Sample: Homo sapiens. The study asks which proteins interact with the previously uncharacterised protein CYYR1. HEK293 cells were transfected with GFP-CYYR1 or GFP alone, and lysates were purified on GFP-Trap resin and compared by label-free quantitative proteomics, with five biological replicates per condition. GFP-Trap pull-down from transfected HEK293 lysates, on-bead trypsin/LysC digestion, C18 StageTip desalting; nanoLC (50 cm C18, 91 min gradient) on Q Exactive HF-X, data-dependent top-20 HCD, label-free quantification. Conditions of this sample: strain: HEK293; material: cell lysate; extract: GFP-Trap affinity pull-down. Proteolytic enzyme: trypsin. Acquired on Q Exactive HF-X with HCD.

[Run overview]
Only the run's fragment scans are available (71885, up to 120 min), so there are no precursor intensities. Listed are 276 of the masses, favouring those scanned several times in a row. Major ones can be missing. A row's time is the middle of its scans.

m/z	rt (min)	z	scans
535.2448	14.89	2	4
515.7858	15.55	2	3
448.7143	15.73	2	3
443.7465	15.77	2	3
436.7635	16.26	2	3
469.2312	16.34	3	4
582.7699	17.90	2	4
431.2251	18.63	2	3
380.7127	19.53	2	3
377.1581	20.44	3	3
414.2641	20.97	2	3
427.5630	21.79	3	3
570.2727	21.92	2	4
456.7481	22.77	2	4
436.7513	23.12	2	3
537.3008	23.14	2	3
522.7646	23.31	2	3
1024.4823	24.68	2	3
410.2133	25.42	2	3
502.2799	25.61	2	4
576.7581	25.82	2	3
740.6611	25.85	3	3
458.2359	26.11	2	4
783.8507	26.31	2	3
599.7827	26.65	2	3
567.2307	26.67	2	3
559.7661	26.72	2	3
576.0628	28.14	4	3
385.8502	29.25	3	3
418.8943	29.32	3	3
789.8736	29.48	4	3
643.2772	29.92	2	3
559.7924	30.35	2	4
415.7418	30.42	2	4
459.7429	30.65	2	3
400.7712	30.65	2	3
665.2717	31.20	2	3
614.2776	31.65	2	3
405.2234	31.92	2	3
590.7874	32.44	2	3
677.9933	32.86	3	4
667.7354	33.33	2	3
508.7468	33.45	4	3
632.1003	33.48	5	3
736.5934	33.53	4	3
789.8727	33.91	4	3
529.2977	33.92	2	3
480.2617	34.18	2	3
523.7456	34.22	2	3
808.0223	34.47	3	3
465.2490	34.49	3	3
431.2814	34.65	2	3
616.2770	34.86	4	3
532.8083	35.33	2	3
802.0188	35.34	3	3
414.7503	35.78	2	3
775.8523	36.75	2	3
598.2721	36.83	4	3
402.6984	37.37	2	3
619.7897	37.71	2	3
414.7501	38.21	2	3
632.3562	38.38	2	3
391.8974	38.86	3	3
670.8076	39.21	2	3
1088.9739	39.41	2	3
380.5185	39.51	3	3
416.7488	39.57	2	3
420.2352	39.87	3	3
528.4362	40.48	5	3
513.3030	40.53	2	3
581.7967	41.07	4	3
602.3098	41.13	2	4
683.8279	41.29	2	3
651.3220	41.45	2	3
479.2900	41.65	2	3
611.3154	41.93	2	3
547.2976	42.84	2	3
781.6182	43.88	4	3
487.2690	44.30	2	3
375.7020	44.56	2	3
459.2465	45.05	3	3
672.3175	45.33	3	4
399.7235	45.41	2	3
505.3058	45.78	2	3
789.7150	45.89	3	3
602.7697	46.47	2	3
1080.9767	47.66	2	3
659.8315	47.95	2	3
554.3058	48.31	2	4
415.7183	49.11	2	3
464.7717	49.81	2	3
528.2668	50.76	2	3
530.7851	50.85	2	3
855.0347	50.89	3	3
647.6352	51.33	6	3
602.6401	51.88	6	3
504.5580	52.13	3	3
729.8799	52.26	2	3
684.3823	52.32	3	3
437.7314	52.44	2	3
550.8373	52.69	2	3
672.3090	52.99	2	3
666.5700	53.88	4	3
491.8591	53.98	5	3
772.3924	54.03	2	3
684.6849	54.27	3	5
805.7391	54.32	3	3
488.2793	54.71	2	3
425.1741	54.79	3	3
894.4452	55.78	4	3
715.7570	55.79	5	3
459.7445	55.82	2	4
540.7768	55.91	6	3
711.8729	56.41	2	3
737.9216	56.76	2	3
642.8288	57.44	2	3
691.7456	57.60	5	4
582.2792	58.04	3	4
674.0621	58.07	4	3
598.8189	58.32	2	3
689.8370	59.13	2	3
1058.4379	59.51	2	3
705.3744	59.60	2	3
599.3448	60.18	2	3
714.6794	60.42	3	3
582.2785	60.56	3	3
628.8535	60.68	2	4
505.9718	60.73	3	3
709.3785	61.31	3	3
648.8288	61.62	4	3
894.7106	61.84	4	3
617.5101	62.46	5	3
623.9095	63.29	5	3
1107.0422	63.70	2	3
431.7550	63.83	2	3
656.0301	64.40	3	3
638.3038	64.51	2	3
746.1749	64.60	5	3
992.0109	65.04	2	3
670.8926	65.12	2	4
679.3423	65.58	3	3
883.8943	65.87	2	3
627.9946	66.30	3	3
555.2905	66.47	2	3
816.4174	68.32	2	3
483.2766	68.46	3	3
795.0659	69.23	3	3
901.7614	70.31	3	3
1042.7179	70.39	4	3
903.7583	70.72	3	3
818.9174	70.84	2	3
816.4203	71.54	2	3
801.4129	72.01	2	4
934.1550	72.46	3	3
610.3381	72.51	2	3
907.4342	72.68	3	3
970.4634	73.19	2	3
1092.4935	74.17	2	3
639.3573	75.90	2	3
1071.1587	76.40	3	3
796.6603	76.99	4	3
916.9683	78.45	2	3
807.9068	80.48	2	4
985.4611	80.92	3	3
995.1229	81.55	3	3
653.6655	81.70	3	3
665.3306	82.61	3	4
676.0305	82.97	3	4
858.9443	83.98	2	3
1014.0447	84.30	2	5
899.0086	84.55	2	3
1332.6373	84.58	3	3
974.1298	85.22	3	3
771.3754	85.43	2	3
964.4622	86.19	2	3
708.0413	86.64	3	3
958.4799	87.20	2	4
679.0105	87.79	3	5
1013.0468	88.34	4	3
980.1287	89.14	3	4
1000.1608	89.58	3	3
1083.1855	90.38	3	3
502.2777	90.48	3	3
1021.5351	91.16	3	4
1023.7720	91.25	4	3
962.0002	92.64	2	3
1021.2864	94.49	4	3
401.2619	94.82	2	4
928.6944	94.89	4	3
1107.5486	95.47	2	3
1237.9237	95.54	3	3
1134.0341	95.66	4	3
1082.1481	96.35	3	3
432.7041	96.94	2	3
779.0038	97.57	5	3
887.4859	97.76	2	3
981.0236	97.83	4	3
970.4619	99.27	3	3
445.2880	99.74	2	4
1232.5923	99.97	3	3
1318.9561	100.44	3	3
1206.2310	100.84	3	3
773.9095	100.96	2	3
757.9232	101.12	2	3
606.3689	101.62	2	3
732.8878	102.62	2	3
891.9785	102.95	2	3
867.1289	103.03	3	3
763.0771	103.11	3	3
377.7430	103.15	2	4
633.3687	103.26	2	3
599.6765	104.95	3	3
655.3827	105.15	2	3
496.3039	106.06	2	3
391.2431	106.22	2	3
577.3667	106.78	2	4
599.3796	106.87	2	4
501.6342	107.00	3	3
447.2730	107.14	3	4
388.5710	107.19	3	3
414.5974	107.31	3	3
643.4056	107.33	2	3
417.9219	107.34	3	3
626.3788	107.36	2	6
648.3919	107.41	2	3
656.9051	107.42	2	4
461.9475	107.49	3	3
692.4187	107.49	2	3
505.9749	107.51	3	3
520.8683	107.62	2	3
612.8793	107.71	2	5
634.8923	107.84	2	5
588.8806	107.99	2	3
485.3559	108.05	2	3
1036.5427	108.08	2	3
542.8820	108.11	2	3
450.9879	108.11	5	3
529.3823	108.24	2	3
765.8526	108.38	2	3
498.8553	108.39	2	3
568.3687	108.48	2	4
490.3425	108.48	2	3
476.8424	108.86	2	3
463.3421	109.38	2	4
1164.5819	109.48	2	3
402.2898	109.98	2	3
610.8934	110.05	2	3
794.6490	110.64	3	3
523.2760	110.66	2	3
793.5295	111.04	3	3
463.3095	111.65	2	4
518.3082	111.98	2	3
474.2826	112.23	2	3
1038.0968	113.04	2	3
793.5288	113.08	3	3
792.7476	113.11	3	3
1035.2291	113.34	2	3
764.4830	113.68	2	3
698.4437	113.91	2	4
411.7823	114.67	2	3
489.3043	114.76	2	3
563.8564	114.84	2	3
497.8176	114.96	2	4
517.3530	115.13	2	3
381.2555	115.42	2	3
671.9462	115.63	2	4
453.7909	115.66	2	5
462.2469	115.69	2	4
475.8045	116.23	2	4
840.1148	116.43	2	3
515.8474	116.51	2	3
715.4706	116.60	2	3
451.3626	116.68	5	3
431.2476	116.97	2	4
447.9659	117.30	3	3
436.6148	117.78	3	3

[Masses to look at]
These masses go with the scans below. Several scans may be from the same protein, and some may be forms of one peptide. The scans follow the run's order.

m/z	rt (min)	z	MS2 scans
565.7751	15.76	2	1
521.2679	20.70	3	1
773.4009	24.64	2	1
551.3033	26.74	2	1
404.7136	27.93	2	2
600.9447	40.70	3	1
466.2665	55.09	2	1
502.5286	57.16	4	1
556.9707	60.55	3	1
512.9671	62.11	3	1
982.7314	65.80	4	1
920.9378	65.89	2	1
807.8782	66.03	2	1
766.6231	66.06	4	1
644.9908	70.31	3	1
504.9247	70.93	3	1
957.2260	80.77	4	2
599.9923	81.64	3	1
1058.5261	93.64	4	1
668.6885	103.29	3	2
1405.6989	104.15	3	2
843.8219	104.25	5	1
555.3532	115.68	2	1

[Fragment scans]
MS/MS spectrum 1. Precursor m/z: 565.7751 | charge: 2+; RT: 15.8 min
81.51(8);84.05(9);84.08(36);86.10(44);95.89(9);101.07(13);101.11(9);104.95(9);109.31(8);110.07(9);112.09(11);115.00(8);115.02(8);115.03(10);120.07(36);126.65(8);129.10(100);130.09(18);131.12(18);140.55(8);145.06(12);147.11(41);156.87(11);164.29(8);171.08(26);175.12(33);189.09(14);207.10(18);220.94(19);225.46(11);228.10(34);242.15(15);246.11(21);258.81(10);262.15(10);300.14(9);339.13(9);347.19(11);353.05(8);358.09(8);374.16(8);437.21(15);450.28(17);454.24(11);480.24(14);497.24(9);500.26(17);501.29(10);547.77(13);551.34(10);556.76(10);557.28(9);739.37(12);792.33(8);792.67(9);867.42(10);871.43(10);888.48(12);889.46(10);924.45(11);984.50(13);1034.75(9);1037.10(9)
Assignments:
| m/z | ion |
|---|---|
| 120.07 | y1 +T |
| 207.10 | y2 +S |
| 480.24 | y10^2+ |
| 454.24 | b6 |
| 739.37 | b9 +SPT |
| 867.42 | b10 +Q |
| 924.45 | b11 +G |
| 189.09 | y2-H2O |
| 246.11 | y3-H2O |
| 374.16 | y4-H2O |
| 437.21 | b6-NH3 |
| 497.24 | b12-H2O^2+ |
| 556.76 | precursor-H2O^2+ |
| 84.08 | K-NH3 immonium |
| 101.07 | Q immonium |
| 101.11 | K immonium |
Best candidate: GGGPGKSPTQGST
Chance of being right: 99%
Protein: Mitotic-spindle organizing protein 2A (MZT2A, Q6P582)

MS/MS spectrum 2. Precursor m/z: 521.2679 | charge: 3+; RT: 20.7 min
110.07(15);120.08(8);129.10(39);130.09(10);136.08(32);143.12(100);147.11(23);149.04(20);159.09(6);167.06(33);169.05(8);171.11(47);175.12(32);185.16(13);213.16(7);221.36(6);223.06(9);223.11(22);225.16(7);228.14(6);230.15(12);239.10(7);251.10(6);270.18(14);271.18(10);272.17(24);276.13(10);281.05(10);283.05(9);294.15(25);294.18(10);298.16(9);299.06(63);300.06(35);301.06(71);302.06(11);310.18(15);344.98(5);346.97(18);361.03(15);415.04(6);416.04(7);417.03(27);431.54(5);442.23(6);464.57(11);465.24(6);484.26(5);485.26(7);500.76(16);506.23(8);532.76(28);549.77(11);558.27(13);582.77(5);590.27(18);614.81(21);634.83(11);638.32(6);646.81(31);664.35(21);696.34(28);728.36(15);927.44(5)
Assignments:
| m/z | ion |
|---|---|
| 147.11 | y1 +K |
| 294.15 | y2 +M[Oxidation] |
| 506.23 | y4 +PD |
| 927.44 | y8 |
| 532.76 | y9^2+ +H |
| 590.27 | y10^2+ +D |
| 646.81 | y11^2+ +L |
| 431.54 | y11^3+ |
| 696.34 | y12^2+ +V |
| 464.57 | y12^3+ |
| 171.11 | b2 +GL |
| 270.18 | b3 +V |
| 634.83 | b12^2+ |
| 129.10 | y1-H2O |
| 130.09 | y1-NH3 |
| 230.15 | y2-CH4SO |
| 500.76 | y9-CH4SO^2+ |
| 558.27 | y10-CH4SO^2+ |
| 614.81 | y11-CH4SO^2+ |
| 664.35 | y12-CH4SO^2+ |
| 143.12 | a2 |
| 465.24 | int VLDH |
| 110.07 | H immonium |
Best candidate: GLVLDHGARHPDM[Oxidation]K
Chance of being right: 99%
Protein: T-complex protein 1 subunit zeta (CCT6A, P40227) (or a close relative)

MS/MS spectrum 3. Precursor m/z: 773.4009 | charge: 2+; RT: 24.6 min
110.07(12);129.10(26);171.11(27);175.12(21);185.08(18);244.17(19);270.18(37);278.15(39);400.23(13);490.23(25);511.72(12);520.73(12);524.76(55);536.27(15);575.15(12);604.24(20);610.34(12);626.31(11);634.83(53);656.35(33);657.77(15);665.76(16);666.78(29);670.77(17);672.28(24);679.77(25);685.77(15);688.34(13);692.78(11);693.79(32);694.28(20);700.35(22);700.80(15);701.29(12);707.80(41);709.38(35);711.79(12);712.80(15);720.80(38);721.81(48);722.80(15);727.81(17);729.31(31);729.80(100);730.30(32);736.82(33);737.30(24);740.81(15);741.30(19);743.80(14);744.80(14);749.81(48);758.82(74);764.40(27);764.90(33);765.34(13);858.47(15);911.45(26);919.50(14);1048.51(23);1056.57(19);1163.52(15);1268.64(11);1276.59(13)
Compared with scan 2, the neutral mass is about 15.99 Da lighter. Shared peaks include scan 2's b2, b3 and b12^2+. Moved by the same mass, divided by the ion's charge: scan 2's y2 to 278.15, y4 to 490.23, y8 to 911.45, y9^2+ to 524.76, y12^2+ to 688.34.
Assignments:
| m/z | ion |
|---|---|
| 278.15 | y2 +MK |
| 490.23 | y4 +PD |
| 911.45 | y8 |
| 1048.51 | y9 +H |
| 524.76 | y9^2+ |
| 1163.52 | y10 +D |
| 688.34 | y12^2+ +VL |
| 171.11 | b2 +GL |
| 270.18 | b3 +V |
| 919.50 | b9 |
| 1056.57 | b10 +H |
| 1268.64 | b12 +PD |
| 634.83 | b12^2+ |
| 700.35 | b13^2+ +M |
| 129.10 | y1-H2O |
| 626.31 | b12-NH3^2+ |
| 764.40 | precursor-H2O^2+ |
| 764.90 | precursor-NH3^2+ |
| 110.07 | H immonium |
Best candidate: GLVLDHGARHPDMK
Chance of being right: 99%
Protein: T-complex protein 1 subunit zeta (CCT6A, P40227) (or a close relative)

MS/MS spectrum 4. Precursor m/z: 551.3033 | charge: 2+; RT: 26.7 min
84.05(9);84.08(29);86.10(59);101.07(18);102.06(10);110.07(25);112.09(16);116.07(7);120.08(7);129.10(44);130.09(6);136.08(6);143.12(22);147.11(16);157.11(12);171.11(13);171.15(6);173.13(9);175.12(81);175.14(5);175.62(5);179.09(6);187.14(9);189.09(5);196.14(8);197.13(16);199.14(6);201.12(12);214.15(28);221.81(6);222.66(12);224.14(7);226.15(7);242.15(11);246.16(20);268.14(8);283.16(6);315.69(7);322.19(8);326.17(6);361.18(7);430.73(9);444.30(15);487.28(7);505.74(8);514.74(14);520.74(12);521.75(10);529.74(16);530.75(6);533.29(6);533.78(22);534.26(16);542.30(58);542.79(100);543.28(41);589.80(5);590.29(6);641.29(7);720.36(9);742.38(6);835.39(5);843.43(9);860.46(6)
Assignments:
| m/z | ion |
|---|---|
| 175.12 | y1 +R |
| 444.30 | y3 +LR |
| 315.69 | y5^2+ +AD |
| 860.46 | y7 +TE |
| 430.73 | y7^2+ |
| 487.28 | y8^2+ +L |
| 242.15 | b2 +QL |
| 543.28 | b5 +TEA |
| 157.11 | y1-H2O |
| 742.38 | y6-NH3 |
| 843.43 | y7-NH3 |
| 224.14 | b2-H2O |
| 326.17 | b3-NH3 |
| 101.07 | a1 |
| 214.15 | a2 |
| 542.30 | precursor-H2O^2+ |
| 542.79 | precursor-NH3^2+ |
| 84.05 | E-H2O immonium |
| 86.10 | L/I immonium |
| 102.06 | E immonium |
| 112.09 | R-NH3 immonium |
Best candidate: QLTEADLRR
Chance of being right: 95%
Protein: MAGUK p55 subfamily member 2 (MPP2, Q14168)

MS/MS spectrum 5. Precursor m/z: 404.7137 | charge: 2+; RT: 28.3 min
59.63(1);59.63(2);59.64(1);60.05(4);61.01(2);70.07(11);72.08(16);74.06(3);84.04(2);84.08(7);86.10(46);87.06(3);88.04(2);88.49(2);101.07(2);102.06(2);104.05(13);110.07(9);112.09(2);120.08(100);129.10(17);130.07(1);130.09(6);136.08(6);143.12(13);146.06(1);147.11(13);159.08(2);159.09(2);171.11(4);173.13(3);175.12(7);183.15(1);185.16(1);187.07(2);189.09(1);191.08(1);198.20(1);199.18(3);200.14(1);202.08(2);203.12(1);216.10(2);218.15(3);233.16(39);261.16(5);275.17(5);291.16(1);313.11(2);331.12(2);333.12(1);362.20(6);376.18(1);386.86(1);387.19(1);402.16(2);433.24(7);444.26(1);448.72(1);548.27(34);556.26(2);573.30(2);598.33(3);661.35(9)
Assignments:
| m/z | ion |
|---|---|
| 147.11 | y1 +K |
| 218.15 | y2 +A |
| 275.17 | y3 +G |
| 362.20 | y4 +S |
| 433.24 | y5 +A |
| 548.27 | y6 +D |
| 661.35 | y7 +L |
| 261.16 | b2 +FL |
| 376.18 | b3 +D |
| 129.10 | y1-H2O |
| 130.09 | y1-NH3 |
| 200.14 | y2-H2O |
| 233.16 | a2 |
| 159.08 | int AS |
| 187.07 | int DA |
| 216.10 | int ASG |
| 331.12 | int DASG |
| 60.05 | S immonium |
| 84.08 | K-NH3 immonium |
| 86.10 | L/I immonium |
| 88.04 | D immonium |
| 120.08 | F immonium |
Best candidate: FLDASGAK
Chance of being right: 90%

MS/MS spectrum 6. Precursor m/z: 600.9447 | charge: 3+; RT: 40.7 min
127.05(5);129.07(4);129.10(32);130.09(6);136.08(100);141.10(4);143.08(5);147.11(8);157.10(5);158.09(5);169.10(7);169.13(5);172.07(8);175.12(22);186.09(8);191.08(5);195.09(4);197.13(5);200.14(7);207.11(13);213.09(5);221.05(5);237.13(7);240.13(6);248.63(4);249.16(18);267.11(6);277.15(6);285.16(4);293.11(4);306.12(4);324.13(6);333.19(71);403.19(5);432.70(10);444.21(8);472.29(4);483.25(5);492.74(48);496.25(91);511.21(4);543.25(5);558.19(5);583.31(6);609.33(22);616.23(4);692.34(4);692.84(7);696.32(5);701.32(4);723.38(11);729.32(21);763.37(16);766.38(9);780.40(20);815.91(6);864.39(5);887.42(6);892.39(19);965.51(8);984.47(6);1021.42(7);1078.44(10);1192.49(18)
Assignments:
| m/z | ion |
|---|---|
| 175.12 | y1 +R |
| 333.19 | y3 +GT |
| 496.25 | y4 +Y |
| 248.63 | y4^2+ |
| 609.33 | y5 +L |
| 723.38 | y6 +N |
| 780.40 | y7 +G |
| 277.15 | b2 +YL |
| 543.25 | b4 +EH |
| 729.32 | b6 +GE |
| 892.39 | b7 +Y |
| 1021.42 | b8 +E |
| 511.21 | b8^2+ |
| 1078.44 | b9 +G |
| 1192.49 | b10 +N |
| 158.09 | y1-NH3 |
| 763.37 | y7-NH3 |
| 249.16 | a2 |
| 701.32 | a6 |
| 864.39 | a7 |
| 172.07 | int GN |
| 195.09 | int HG |
| 267.11 | int EH |
| 285.16 | int GNL |
| 293.11 | int EY |
| 306.12 | int EHG-H2O |
| 324.13 | int EHG |
| 136.08 | Y immonium |
Best candidate: YLEHGEYEGNLYGTR
Chance of being right: 99%
Protein: MAGUK p55 subfamily member 2 (MPP2, Q14168)

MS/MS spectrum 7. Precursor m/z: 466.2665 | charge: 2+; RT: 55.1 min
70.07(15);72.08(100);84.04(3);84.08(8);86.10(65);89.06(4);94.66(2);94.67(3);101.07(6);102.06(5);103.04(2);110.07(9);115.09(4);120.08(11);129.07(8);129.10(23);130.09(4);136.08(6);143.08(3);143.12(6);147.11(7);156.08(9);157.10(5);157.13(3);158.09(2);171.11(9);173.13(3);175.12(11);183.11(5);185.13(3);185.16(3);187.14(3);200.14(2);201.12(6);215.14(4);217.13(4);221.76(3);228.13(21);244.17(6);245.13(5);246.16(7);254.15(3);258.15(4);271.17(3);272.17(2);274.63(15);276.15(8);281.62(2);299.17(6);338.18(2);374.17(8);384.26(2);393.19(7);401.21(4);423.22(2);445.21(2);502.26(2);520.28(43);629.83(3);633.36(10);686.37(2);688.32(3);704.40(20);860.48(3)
Assignments:
| m/z | ion |
|---|---|
| 147.11 | y1 +K |
| 276.15 | y2 +E |
| 423.22 | y3 +F |
| 520.28 | y4 +P |
| 633.36 | y5 +L |
| 704.40 | y6 +A |
| 860.48 | y8 +GV |
| 129.07 | b2 +AG |
| 228.13 | b3 +V |
| 299.17 | b4 +A |
| 129.10 | y1-H2O |
| 130.09 | y1-NH3 |
| 258.15 | y2-H2O |
| 502.26 | y4-H2O |
| 101.07 | a2 |
| 200.14 | a3 |
| 271.17 | a4 |
| 143.12 | int VA-CO |
| 157.10 | int GV |
| 157.13 | int AL-CO |
| 171.11 | int VA |
| 185.13 | int AL |
| 217.13 | int PF-CO |
| 245.13 | int PF |
| 374.17 | int PFE |
| 70.07 | P immonium |
| 72.08 | V immonium |
| 84.04 | E-H2O immonium |
| 84.08 | K-NH3 immonium |
| 86.10 | L/I immonium |
| 102.06 | E immonium |
| 120.08 | F immonium |
Best candidate: AGVALPFEK
Chance of being right: 99%
Protein: NEDD4-like E3 ubiquitin-protein ligase WWP2 (WWP2, O00308)

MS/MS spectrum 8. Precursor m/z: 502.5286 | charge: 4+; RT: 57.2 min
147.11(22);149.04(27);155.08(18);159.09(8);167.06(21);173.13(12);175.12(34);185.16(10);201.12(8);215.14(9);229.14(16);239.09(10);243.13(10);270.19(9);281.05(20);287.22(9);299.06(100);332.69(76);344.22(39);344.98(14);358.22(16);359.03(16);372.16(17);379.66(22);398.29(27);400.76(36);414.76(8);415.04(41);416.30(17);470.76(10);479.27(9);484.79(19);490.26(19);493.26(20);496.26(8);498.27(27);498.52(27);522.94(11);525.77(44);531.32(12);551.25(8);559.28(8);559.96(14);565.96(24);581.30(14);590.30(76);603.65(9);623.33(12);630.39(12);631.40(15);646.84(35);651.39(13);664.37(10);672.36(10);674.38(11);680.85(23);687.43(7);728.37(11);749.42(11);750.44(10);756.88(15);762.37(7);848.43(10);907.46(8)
Assignments:
| m/z | ion |
|---|---|
| 175.12 | y1 +R |
| 664.37 | y4 +WFR |
| 332.69 | y4^2+ |
| 490.26 | y7^2+ +TVD |
| 525.77 | y8^2+ +A |
| 590.30 | y9^2+ +E |
| 646.84 | y10^2+ +L |
| 728.37 | y11^2+ +Y |
| 756.88 | y12^2+ +G |
| 270.19 | b2 +RL |
| 398.29 | b3 +K |
| 358.22 | b6^2+ +PGY |
| 414.76 | b7^2+ +L |
| 479.27 | b8^2+ +E |
| 672.36 | b12^2+ |
| 762.37 | y5-NH3 |
| 581.30 | y9-H2O^2+ |
| 470.76 | b8-NH3^2+ |
| 498.27 | precursor-NH3^4+ |
| 159.09 | W immonium |
| 498.52 | precursor-NH3^4+ M+1 |
Best candidate: RLKPGYLEATVDWFRR
Chance of being right: 99%
Protein: Inorganic pyrophosphatase (PPA1, Q15181)

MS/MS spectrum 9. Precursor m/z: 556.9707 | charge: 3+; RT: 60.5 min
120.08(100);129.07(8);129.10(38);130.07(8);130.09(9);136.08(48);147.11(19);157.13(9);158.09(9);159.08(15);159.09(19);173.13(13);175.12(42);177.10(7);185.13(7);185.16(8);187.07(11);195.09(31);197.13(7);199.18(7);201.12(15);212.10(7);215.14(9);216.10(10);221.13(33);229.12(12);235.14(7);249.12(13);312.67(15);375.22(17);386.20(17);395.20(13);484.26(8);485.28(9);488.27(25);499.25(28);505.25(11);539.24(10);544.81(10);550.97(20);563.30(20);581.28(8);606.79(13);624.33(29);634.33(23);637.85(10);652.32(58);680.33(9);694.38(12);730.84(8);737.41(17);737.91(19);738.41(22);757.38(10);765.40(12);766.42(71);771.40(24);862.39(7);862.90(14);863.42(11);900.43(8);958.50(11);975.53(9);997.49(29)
Assignments:
| m/z | ion |
|---|---|
| 175.12 | y1 +R |
| 375.22 | y6^2+ |
| 975.53 | y8 +PE |
| 488.27 | y8^2+ |
| 544.81 | y9^2+ +L |
| 637.85 | y10^2+ +W |
| 737.91 | y12^2+ +SL |
| 766.42 | y13^2+ +G |
| 195.09 | b2 +HG |
| 395.20 | b4 +SL |
| 581.28 | b5 +W |
| 694.38 | b6 +L |
| 158.09 | y1-NH3 |
| 958.50 | y8-NH3 |
| 550.97 | precursor-H2O^3+ |
| 120.08 | F immonium |
| 159.09 | W immonium |
| 738.41 | y12^2+ M+1 |
Best candidate: HGSLWLPEGFTLRR
Chance of being right: 99%
Protein: Neurogenic locus notch homolog protein 2 (NOTCH2, Q04721)
Probable co-eluting peptide: SRGFGFITFTNPEHASVAMR (4+), giving b5 505.25, y5 563.30, y6 634.33, b6 652.32, y7 771.40, y9 997.49

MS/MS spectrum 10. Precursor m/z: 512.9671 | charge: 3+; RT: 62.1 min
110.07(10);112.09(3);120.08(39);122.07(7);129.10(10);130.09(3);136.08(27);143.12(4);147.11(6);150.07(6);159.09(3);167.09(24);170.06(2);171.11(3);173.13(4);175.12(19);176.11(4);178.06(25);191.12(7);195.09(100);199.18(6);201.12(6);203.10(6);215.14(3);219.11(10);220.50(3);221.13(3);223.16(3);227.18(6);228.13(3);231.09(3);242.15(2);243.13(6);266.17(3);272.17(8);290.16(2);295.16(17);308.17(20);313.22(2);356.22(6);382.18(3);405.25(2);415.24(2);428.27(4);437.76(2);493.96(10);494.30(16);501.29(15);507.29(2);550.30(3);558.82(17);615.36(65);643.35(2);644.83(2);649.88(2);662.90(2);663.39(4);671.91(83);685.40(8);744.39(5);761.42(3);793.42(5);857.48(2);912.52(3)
Assignments:
| m/z | ion |
|---|---|
| 175.12 | y1 +R |
| 266.17 | y4^2+ +VTR |
| 761.42 | y6 +TE |
| 437.76 | y7^2+ +L |
| 494.30 | y8^2+ +L |
| 558.82 | y9^2+ +E |
| 615.36 | y10^2+ +L |
| 671.91 | y11^2+ +I |
| 493.96 | y12^3+ +H |
| 195.09 | b2 +GH |
| 308.17 | b3 +I |
| 663.39 | b6 +LEL |
| 415.24 | y3-NH3 |
| 643.35 | y5-NH3 |
| 744.39 | y6-NH3 |
| 857.48 | y7-NH3 |
| 662.90 | y11-H2O^2+ |
| 290.16 | b3-H2O |
| 167.09 | a2 |
| 507.29 | precursor-NH3^3+ |
| 173.13 | int VT-CO |
| 199.18 | int IL-CO |
| 201.12 | int VT |
| 215.14 | int LT |
| 227.18 | int IL |
| 243.13 | int LE |
| 356.22 | int ILE |
| 110.07 | H immonium |
| 112.09 | R-NH3 immonium |
Best candidate: GHILELLTEVTRR
Chance of being right: 99%
Protein: Caspase-14 (CASP14, P31944), a common contaminant

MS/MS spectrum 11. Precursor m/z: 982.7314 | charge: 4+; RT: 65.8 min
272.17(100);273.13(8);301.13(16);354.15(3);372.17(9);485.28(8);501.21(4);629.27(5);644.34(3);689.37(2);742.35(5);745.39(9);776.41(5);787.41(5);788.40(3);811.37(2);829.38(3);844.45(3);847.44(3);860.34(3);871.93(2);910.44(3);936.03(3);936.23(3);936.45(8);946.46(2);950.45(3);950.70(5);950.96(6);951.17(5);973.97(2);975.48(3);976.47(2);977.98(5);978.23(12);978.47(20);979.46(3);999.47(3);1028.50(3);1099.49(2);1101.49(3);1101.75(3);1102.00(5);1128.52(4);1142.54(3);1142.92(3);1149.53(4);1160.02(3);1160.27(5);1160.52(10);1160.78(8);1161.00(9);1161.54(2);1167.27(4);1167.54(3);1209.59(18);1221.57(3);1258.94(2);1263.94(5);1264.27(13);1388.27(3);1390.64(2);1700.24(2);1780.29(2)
Assignments:
| m/z | ion |
|---|---|
| 871.93 | y15^2+ |
| 936.45 | y16^2+ +E |
| 1209.59 | y31^3+ |
| 1263.94 | y32^3+ +Y |
| 301.13 | b2 +HY |
| 1028.50 | b17^2+ |
| 273.13 | a2 |
| 977.98 | precursor-H2O^4+ |
| 978.23 | precursor-H2O^4+ M+1 |
| 978.47 | precursor-H2O^4+ M+2 |
| 1264.27 | y32^3+ M+1 |
Best candidate: HYSNWETVLILEELRGDEGTRSQRPEESEPLEK at M+1
Chance of being right: 55%
Also possible: HYSN[Deamidated]WETVLILEELRGDEGTRSQRPEESEPLEK (confidence 5%)
Protein: 5'-nucleotidase domain-containing protein 1 (NT5DC1, Q5TFE4), if the peptide is right

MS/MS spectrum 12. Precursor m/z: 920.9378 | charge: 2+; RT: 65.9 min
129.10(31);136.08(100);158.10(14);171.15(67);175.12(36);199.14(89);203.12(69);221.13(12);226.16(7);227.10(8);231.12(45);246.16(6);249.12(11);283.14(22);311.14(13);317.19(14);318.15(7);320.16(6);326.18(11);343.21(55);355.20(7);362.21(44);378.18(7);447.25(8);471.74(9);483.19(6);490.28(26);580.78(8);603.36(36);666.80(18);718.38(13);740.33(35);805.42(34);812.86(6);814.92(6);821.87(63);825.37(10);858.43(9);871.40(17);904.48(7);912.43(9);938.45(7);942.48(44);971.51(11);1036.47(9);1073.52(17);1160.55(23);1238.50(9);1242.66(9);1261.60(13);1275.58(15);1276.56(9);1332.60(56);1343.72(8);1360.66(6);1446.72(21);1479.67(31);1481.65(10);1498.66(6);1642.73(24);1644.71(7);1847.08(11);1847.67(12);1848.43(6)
Assignments:
| m/z | ion |
|---|---|
| 175.12 | y1 +R |
| 246.16 | y2 +A |
| 343.21 | y3 +P |
| 490.28 | y4 +F |
| 603.36 | y5 +I |
| 718.38 | y6 +D |
| 805.42 | y7 +S |
| 942.48 | y8 +H |
| 471.74 | y8^2+ |
| 1073.52 | y9 +M |
| 1160.55 | y10 +S |
| 580.78 | y10^2+ |
| 1275.58 | y11 +D |
| 1332.60 | y12 +G |
| 666.80 | y12^2+ |
| 1479.67 | y13 +F |
| 740.33 | y13^2+ |
| 1642.73 | y14 +Y |
| 821.87 | y14^2+ |
| 871.40 | y15^2+ +V |
| 199.14 | b2 +VV |
| 362.21 | b3 +Y |
| 1498.66 | b13 |
| 326.18 | y3-NH3 |
| 812.86 | y14-H2O^2+ |
| 171.15 | a2 |
| 283.14 | int YF-CO |
| 311.14 | int YF |
| 483.19 | int YFGD |
| 136.08 | Y immonium |
Best candidate: VVYFGDSMHSDIFPAR
Chance of being right: 99%
Protein: 5'-nucleotidase domain-containing protein 1 (NT5DC1, Q5TFE4)

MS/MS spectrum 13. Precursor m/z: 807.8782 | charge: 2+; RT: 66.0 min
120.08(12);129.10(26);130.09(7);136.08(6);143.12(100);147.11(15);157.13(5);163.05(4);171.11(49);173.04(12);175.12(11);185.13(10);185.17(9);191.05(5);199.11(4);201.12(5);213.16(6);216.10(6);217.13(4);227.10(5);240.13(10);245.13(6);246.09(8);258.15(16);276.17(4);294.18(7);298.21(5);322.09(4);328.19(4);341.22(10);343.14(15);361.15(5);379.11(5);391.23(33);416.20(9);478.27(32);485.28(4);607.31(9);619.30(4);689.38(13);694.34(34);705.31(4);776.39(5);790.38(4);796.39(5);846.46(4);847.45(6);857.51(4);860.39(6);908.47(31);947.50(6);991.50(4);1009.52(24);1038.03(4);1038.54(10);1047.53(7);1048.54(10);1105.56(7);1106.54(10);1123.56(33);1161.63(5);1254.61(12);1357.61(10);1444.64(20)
Assignments:
| m/z | ion |
|---|---|
| 147.11 | y1 +K |
| 294.18 | y2 +F |
| 391.23 | y3 +P |
| 478.27 | y4 +S |
| 607.31 | y5 +E |
| 694.34 | y6 +S |
| 908.47 | y8 +TL |
| 1009.52 | y9 +T |
| 1123.56 | y10 +N |
| 1254.61 | y11 +M |
| 1357.61 | y12 +C |
| 1444.64 | y13 +S |
| 171.11 | b2 +GI |
| 258.15 | b3 +S |
| 361.15 | b4 +C |
| 129.10 | y1-H2O |
| 130.09 | y1-NH3 |
| 276.17 | y2-H2O |
| 1105.56 | y10-H2O |
| 1106.54 | y10-NH3 |
| 240.13 | b3-H2O |
| 343.14 | b4-H2O |
| 143.12 | a2 |
| 163.05 | int SC-CO |
| 173.04 | int SC-H2O |
| 191.05 | int SC |
| 201.12 | int IS |
| 216.10 | int NT |
| 217.13 | int PF-CO |
| 245.13 | int PF |
| 246.09 | int MN |
| 322.09 | int SCM |
| 120.08 | F immonium |
Best candidate: GISCMNTTLSESPFK
Chance of being right: 99%
Protein: Inorganic pyrophosphatase (PPA1, Q15181)

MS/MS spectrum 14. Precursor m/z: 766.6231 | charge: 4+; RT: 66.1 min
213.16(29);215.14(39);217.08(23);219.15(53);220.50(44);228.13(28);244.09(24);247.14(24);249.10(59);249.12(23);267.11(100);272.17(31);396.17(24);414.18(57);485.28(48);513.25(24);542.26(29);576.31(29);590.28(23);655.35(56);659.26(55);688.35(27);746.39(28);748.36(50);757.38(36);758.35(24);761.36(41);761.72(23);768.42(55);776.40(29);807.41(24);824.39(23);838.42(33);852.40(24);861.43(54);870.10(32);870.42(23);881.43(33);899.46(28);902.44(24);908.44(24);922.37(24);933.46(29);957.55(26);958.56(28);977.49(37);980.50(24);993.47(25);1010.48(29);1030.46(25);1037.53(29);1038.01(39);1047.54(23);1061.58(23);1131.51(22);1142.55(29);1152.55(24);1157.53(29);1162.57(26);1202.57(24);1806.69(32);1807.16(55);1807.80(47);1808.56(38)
Assignments:
| m/z | ion |
|---|---|
| 576.31 | y5 |
| 838.42 | y15^2+ |
| 980.50 | y18^2+ +GQV |
| 1038.01 | y19^2+ +D |
| 267.11 | b2 +EH |
| 414.18 | b3 +F |
| 513.25 | b4 +V |
| 761.36 | b6 +FT |
| 249.10 | b2-H2O |
| 396.17 | b3-H2O |
Best candidate: EHFVFTDIDGQVYHLTVEGNSVKDSAR
Chance of being right: 90%
Protein: WD repeat-containing protein 11 (WDR11, Q9BZH6)

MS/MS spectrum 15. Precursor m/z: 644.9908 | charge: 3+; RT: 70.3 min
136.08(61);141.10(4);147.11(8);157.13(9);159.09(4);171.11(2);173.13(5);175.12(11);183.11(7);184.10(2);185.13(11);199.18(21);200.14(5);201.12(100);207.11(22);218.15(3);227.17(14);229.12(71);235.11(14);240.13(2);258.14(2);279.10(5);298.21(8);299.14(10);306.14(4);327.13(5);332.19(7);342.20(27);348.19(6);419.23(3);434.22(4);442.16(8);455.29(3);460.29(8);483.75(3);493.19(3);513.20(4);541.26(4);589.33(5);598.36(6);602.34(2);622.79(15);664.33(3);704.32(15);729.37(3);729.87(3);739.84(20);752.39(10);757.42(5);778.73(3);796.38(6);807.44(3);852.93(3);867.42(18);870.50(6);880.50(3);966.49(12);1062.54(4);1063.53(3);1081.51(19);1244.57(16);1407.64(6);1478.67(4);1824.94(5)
Assignments:
| m/z | ion |
|---|---|
| 147.11 | y1 +K |
| 218.15 | y2 +A |
| 332.19 | y3 +N |
| 460.29 | y4 +K |
| 589.33 | y5 +E |
| 752.39 | y6 +Y |
| 867.42 | y7 +D |
| 966.49 | y8 +V |
| 483.75 | y8^2+ |
| 1081.51 | y9 +D |
| 541.26 | y9^2+ |
| 1244.57 | y10 +Y |
| 622.79 | y10^2+ |
| 1407.64 | y11 +Y |
| 704.32 | y11^2+ |
| 1478.67 | y12 +A |
| 739.84 | y12^2+ |
| 796.38 | y13^2+ +I |
| 852.93 | y14^2+ +L |
| 229.12 | b2 +DL |
| 342.20 | b3 +L |
| 455.29 | b4 +I |
| 200.14 | y2-H2O |
| 201.12 | a2 |
| 157.13 | int IA-CO |
| 185.13 | int IA |
| 199.18 | int LL-CO |
| 207.11 | int AY-CO |
| 227.17 | int LL |
| 235.11 | int AY |
| 240.13 | int EK-H2O |
| 258.14 | int EK |
| 279.10 | int YD |
| 298.21 | int LIA |
| 299.14 | int YY-CO |
| 327.13 | int YY |
| 348.19 | int IAY |
| 442.16 | int YYD |
| 493.19 | int YDVD |
| 513.20 | int AYYD |
| 136.08 | Y immonium |
Best candidate: DLLIAYYDVDYEKNAK
Chance of being right: 99%
Protein: Protein disulfide-isomerase A3 (PDIA3, P30101)

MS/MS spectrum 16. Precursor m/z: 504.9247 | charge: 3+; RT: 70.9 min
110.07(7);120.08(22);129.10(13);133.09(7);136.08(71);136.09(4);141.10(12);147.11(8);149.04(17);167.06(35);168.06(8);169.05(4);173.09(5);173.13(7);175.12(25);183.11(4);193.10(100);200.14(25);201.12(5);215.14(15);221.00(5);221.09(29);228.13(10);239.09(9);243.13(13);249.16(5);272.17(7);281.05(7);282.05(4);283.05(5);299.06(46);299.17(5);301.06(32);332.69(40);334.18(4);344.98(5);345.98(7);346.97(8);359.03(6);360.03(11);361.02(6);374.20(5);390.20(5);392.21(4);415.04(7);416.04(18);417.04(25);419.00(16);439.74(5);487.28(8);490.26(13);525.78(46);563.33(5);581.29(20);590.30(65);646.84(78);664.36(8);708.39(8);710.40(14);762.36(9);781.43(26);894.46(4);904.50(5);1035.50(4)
Compared with scan 8, the neutral mass is about 494.33 Da lighter. The peaks in common include scan 8's y1, y4, y4^2+, y7^2+, y8^2+, y9^2+ and y10^2+.
Assignments:
| m/z | ion |
|---|---|
| 175.12 | y1 +R |
| 664.36 | y4 +WFR |
| 332.69 | y4^2+ |
| 390.20 | y5^2+ +D |
| 439.74 | y6^2+ +V |
| 490.26 | y7^2+ +T |
| 525.78 | y8^2+ +A |
| 590.30 | y9^2+ +E |
| 646.84 | y10^2+ +L |
| 221.09 | b2 +GY |
| 334.18 | b3 +L |
| 762.36 | y5-NH3 |
| 581.29 | y9-H2O^2+ |
| 193.10 | a2 |
| 173.09 | int AT |
| 173.13 | int TV-CO |
| 183.11 | int TV-H2O |
| 201.12 | int TV |
| 215.14 | int LE-CO |
| 243.13 | int LE |
| 120.08 | F immonium |
| 136.08 | Y immonium |
Best candidate: GYLEATVDWFRR
Chance of being right: 99%
Protein: Inorganic pyrophosphatase (PPA1, Q15181)

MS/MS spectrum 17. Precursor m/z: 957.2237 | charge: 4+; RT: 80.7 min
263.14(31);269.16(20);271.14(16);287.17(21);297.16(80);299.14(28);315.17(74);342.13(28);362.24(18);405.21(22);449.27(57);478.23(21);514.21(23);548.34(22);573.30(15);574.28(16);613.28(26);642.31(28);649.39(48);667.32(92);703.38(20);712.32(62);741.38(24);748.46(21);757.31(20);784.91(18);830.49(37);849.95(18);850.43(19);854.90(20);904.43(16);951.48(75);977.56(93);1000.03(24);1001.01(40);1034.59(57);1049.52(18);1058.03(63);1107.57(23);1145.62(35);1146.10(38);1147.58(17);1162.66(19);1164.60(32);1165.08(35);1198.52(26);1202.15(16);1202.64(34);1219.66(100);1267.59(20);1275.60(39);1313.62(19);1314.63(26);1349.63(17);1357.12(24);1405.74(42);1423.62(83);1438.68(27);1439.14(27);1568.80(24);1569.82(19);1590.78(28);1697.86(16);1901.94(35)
Assignments:
| m/z | ion |
|---|---|
| 667.32 | y6 |
| 1198.52 | y10 |
| 1423.62 | y12 +PQ |
| 712.32 | y12^2+ |
| 830.49 | b7 |
| 977.56 | b8 +F |
| 1000.03 | b16^2+ |
| 1202.15 | b20^2+ |
| 1219.66 | b10-H2O |
| 1405.74 | b12-NH3 |
| 703.38 | b12-NH3^2+ |
| 1568.80 | b13-NH3 |
| 784.91 | b13-NH3^2+ |
| 342.13 | int EDP |
| 405.21 | int YGAI |
| 757.31 | int PQTWED |
Best candidate: LRYVANLFPYKGYIWNYGAIPQTWEDPGHNDK
Chance of being right: 60%
Protein: Inorganic pyrophosphatase (PPA1, Q15181), if the peptide is right

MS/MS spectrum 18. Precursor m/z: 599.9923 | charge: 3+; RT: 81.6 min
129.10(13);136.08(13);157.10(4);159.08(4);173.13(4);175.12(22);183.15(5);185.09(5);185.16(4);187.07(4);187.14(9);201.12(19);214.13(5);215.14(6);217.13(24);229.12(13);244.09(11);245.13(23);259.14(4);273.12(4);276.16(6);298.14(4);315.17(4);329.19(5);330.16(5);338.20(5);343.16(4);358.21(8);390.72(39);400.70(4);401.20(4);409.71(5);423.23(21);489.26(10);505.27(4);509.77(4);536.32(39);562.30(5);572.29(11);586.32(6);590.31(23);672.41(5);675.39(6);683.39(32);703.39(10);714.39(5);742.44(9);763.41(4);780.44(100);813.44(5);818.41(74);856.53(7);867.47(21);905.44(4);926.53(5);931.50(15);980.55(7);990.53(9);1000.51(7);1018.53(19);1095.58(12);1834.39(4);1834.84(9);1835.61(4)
Assignments:
| m/z | ion |
|---|---|
| 175.12 | y1 +R |
| 276.16 | y2 +T |
| 423.23 | y3 +F |
| 536.32 | y4 +L |
| 683.39 | y5 +F |
| 780.44 | y6 +P |
| 390.72 | y6^2+ |
| 867.47 | y7 +S |
| 980.55 | y8 +L |
| 1095.58 | y9 +D |
| 214.13 | b2 +GR |
| 489.26 | b4 +FQ |
| 245.13 | b4^2+ |
| 590.31 | b5 +T |
| 703.39 | b6 +I |
| 818.41 | b7 +D |
| 409.71 | b7^2+ |
| 931.50 | b8 +L |
| 1018.53 | b9 +S |
| 509.77 | b9^2+ |
| 259.14 | y2-NH3 |
| 763.41 | y6-NH3 |
| 572.29 | b5-H2O |
| 400.70 | b7-H2O^2+ |
| 401.20 | b7-NH3^2+ |
| 1000.51 | b9-H2O |
| 675.39 | a6 |
| 990.53 | a9 |
| 157.10 | int SP-CO |
| 173.13 | int LS-CO |
| 185.09 | int SP |
| 187.14 | int TI-CO |
| 201.12 | int LS |
| 215.14 | int TI |
| 229.12 | int ID |
Best candidate: GRFQTIDLSPFLFTR
Chance of being right: 99%
Protein: FAD-dependent oxidoreductase domain-containing protein 1 (FOXRED1, Q96CU9)

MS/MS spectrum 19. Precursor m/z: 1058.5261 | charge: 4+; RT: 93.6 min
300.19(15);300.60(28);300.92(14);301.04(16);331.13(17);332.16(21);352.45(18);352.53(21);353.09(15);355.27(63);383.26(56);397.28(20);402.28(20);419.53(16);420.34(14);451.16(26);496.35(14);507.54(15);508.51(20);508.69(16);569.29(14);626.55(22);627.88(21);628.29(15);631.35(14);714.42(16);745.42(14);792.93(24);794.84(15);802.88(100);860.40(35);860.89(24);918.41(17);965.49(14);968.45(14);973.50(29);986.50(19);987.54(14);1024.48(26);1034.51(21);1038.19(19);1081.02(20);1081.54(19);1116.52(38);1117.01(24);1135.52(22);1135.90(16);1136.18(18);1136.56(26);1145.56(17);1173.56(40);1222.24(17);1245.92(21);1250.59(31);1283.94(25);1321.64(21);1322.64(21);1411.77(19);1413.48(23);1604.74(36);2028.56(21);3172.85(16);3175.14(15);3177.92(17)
Assignments:
| m/z | ion |
|---|---|
| 402.28 | y3 +VKR |
| 631.35 | y5 +ND |
| 973.50 | y8 +NDI |
| 1136.56 | y9 +Y |
| 1250.59 | y10 +N |
| 1321.64 | y11 +A |
| 1604.74 | y14 +PDA |
| 802.88 | y14^2+ |
| 860.40 | y15^2+ +D |
| 1024.48 | y18^2+ +NVD |
| 1081.02 | y19^2+ +I |
| 1116.52 | y20^2+ +A |
| 1135.52 | y30^3+ |
| 1222.24 | y32^3+ +M[Oxidation]I |
| 1245.92 | y33^3+ +A |
| 383.26 | b4 |
| 496.35 | b5 +L |
| 714.42 | b7 +AM[Oxidation] |
| 355.27 | a4 |
| 332.16 | int LAM[Oxidation] |
| 397.28 | int LGIL |
| 1322.64 | y11 M+1 |
Best candidate: VLGILAM[Oxidation]IDEGETDWKVIAINVDDPDAANYNDINDVKR
Chance of being right: 90%
Protein: Inorganic pyrophosphatase (PPA1, Q15181)

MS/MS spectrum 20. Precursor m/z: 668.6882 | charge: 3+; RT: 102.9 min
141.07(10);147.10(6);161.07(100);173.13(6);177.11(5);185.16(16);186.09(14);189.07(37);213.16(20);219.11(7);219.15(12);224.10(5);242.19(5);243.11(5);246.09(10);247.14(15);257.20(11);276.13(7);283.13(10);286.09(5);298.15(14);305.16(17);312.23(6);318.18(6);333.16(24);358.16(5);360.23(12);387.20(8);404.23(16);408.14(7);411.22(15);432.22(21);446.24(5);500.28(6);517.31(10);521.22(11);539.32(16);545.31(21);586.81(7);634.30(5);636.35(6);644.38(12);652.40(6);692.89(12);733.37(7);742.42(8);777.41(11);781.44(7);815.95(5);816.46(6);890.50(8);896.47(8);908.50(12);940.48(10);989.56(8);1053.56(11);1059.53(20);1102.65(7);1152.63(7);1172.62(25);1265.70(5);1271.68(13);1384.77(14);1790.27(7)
Assignments:
| m/z | ion |
|---|---|
| 283.13 | y2 +YT |
| 411.22 | y3 +K |
| 539.32 | y4 +K |
| 652.40 | y5 +I |
| 781.44 | y6 +E |
| 896.47 | y7 +D |
| 1059.53 | y8 +Y |
| 1172.62 | y9 +L |
| 586.81 | y9^2+ |
| 1271.68 | y10 +V |
| 636.35 | y10^2+ |
| 1384.77 | y11 +L |
| 692.89 | y11^2+ |
| 742.42 | y12^2+ +V |
| 815.95 | y13^2+ +F |
| 908.50 | y16^2+ +GGA |
| 189.07 | b2 +GM |
| 246.09 | b3 +G |
| 521.22 | b6 +GAF |
| 733.37 | b8 +VL |
| 161.07 | a2 |
| 185.16 | int VL-CO |
| 186.09 | int GGA |
| 213.16 | int VL |
| 219.11 | int AF |
| 219.15 | int FV-CO |
| 242.19 | int IK |
| 247.14 | int FV |
| 257.20 | int KK |
| 276.13 | int GAF |
| 312.23 | int VLV |
| 318.18 | int AFV |
| 333.16 | int GGAF |
| 358.16 | int DEI |
| 360.23 | int FVL |
| 408.14 | int YDE |
| 816.46 | y13^2+ M+1 |
Best candidate: GMGGAFVLVLYDEIKKYT
Chance of being right: 99%
Protein: ADP/ATP translocase 2 (SLC25A5, P05141)

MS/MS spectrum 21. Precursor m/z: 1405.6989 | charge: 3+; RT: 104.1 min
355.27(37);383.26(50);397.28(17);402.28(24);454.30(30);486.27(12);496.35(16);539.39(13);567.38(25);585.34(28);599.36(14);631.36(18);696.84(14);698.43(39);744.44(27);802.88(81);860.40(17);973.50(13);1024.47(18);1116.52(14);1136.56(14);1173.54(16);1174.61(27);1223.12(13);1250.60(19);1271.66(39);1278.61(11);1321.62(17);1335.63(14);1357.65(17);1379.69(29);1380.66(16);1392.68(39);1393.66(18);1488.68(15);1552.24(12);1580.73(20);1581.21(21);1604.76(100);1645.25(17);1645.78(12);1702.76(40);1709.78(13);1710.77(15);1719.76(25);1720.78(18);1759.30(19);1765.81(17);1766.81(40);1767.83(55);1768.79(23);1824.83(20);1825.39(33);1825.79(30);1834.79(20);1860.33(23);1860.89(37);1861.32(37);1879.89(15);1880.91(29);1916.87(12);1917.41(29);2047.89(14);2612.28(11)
Relative to scan 19, this peptide measures about 16.00 Da lighter. Shared peaks include that scan's y9, y10, y11, y14, y14^2+, y15^2+, y18^2+ and y20^2+. Moved by the same mass: that scan's b7 to 698.43.
Assignments:
| m/z | ion |
|---|---|
| 402.28 | y3 +VKR |
| 631.36 | y5 +ND |
| 744.44 | y6 +I |
| 973.50 | y8 +ND |
| 1136.56 | y9 +Y |
| 1250.60 | y10 +N |
| 1321.62 | y11 +A |
| 1392.68 | y12 +A |
| 696.84 | y12^2+ |
| 1604.76 | y14 +PD |
| 802.88 | y14^2+ |
| 1719.76 | y15 +D |
| 860.40 | y15^2+ |
| 1834.79 | y16 +D |
| 2047.89 | y18 +NV |
| 1024.47 | y18^2+ |
| 1116.52 | y20^2+ +AI |
| 1379.69 | y24^2+ |
| 1552.24 | y27^2+ +ETD |
| 1580.73 | y28^2+ +G |
| 1645.25 | y29^2+ +E |
| 1759.30 | y31^2+ +ID |
| 1824.83 | y32^2+ +M |
| 383.26 | b4 |
| 496.35 | b5 +L |
| 567.38 | b6 +A |
| 698.43 | b7 +M |
| 1702.76 | y15-NH3 |
| 1916.87 | y17-NH3 |
| 355.27 | a4 |
| 539.39 | a6 |
| 397.28 | int LGIL |
Best candidate: VLGILAMIDEGETDWKVIAINVDDPDAANYNDINDVKR
Chance of being right: 99%
Protein: Inorganic pyrophosphatase (PPA1, Q15181)

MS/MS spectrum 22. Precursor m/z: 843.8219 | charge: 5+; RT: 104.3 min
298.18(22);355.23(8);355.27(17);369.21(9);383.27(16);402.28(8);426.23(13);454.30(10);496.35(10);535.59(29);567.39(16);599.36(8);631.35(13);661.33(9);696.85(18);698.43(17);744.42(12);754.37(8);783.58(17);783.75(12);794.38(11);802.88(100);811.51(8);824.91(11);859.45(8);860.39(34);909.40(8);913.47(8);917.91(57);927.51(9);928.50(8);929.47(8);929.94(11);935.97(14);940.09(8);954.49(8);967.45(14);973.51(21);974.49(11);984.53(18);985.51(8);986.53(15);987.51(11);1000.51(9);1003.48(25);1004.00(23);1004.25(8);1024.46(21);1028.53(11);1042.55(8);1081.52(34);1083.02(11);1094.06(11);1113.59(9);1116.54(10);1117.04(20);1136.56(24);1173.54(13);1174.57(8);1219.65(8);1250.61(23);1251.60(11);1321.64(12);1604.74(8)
Same neutral mass as scan 21, at another charge and at about the same time. Shared peaks include that scan's y10, y11, y12^2+, y14, y14^2+, y15^2+, y18^2+ and y20^2+.
Assignments:
| m/z | ion |
|---|---|
| 402.28 | y3 +VKR |
| 631.35 | y5 +ND |
| 859.45 | y7 +DI |
| 973.51 | y8 +N |
| 1136.56 | y9 +Y |
| 1250.61 | y10 +N |
| 1321.64 | y11 +A |
| 661.33 | y11^2+ |
| 696.85 | y12^2+ +A |
| 754.37 | y13^2+ +D |
| 1604.74 | y14 +P |
| 802.88 | y14^2+ |
| 535.59 | y14^3+ |
| 860.39 | y15^2+ +D |
| 917.91 | y16^2+ +D |
| 967.45 | y17^2+ +V |
| 1024.46 | y18^2+ +N |
| 1116.54 | y20^2+ +AI |
| 383.27 | b4 |
| 496.35 | b5 +L |
| 567.39 | b6 +A |
| 698.43 | b7 +M |
| 811.51 | b8 +I |
| 935.97 | b17^2+ |
| 794.38 | y14-NH3^2+ |
| 909.40 | y16-NH3^2+ |
| 355.27 | a4 |
| 1117.04 | y20^2+ M+1 |
Best candidate: VLGILAMIDEGETDWKVIAINVDDPDAANYNDINDVKR
Chance of being right: 99%
Protein: Inorganic pyrophosphatase (PPA1, Q15181)

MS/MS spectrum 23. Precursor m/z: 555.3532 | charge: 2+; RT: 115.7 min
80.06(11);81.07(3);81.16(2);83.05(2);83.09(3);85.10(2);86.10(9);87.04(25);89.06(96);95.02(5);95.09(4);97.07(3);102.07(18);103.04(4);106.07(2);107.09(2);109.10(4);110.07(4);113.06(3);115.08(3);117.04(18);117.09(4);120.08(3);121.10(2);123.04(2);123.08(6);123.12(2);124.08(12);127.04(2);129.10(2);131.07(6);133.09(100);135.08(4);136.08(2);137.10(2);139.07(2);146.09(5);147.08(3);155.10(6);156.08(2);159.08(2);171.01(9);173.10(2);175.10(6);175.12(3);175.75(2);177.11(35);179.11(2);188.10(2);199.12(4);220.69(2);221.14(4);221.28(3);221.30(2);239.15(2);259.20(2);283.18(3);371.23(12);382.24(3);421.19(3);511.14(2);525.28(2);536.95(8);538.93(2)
Assignments: no assignments
Best candidate: unassigned

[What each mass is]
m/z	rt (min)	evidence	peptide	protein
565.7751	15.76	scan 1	GGGPGKSPTQGST	MZT2A
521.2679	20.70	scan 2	GLVLDHGARHPDM[Oxidation]K	CCT6A (or a close relative)
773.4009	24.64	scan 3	GLVLDHGARHPDMK	CCT6A (or a close relative)
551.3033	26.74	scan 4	QLTEADLRR	MPP2
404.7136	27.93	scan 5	FLDASGAK	-
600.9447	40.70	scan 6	YLEHGEYEGNLYGTR	MPP2
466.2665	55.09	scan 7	AGVALPFEK	WWP2
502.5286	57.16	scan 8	RLKPGYLEATVDWFRR	PPA1
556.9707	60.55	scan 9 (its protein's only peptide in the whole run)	HGSLWLPEGFTLRR	NOTCH2 (rests on one peptide)
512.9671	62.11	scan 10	GHILELLTEVTRR	CASP14, a contaminant
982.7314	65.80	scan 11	HYSNWETVLILEELRGDEGTRSQRPEESEPLEK at M+1 (uncertain)	NT5DC1, if the peptide is right
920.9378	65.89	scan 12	VVYFGDSMHSDIFPAR	NT5DC1
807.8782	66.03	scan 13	GISCMNTTLSESPFK	PPA1
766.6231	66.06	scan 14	EHFVFTDIDGQVYHLTVEGNSVKDSAR	WDR11
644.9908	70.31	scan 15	DLLIAYYDVDYEKNAK	PDIA3
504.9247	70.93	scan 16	GYLEATVDWFRR	PPA1
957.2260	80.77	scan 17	LRYVANLFPYKGYIWNYGAIPQTWEDPGHNDK (uncertain)	PPA1, if the peptide is right
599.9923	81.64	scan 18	GRFQTIDLSPFLFTR	FOXRED1
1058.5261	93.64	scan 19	VLGILAM[Oxidation]IDEGETDWKVIAINVDDPDAANYNDINDVKR	PPA1
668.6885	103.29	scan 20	GMGGAFVLVLYDEIKKYT	SLC25A5
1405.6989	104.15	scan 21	VLGILAMIDEGETDWKVIAINVDDPDAANYNDINDVKR	PPA1
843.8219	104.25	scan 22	VLGILAMIDEGETDWKVIAINVDDPDAANYNDINDVKR	PPA1
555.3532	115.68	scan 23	no label	-

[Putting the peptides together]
- Scans 4 and 6: 2 peptides of MAGUK p55 subfamily member 2 (MPP2, Q14168). These scans cover residues 440-454 and 516-524 of its 576 residues.
- Scans 8, 13, 16, 19, 21 and 22: 4 peptides of Inorganic pyrophosphatase (PPA1, Q15181). These scans cover residues 140-192 and 239-253 of its 289 residues. Scan 17 may belong here too.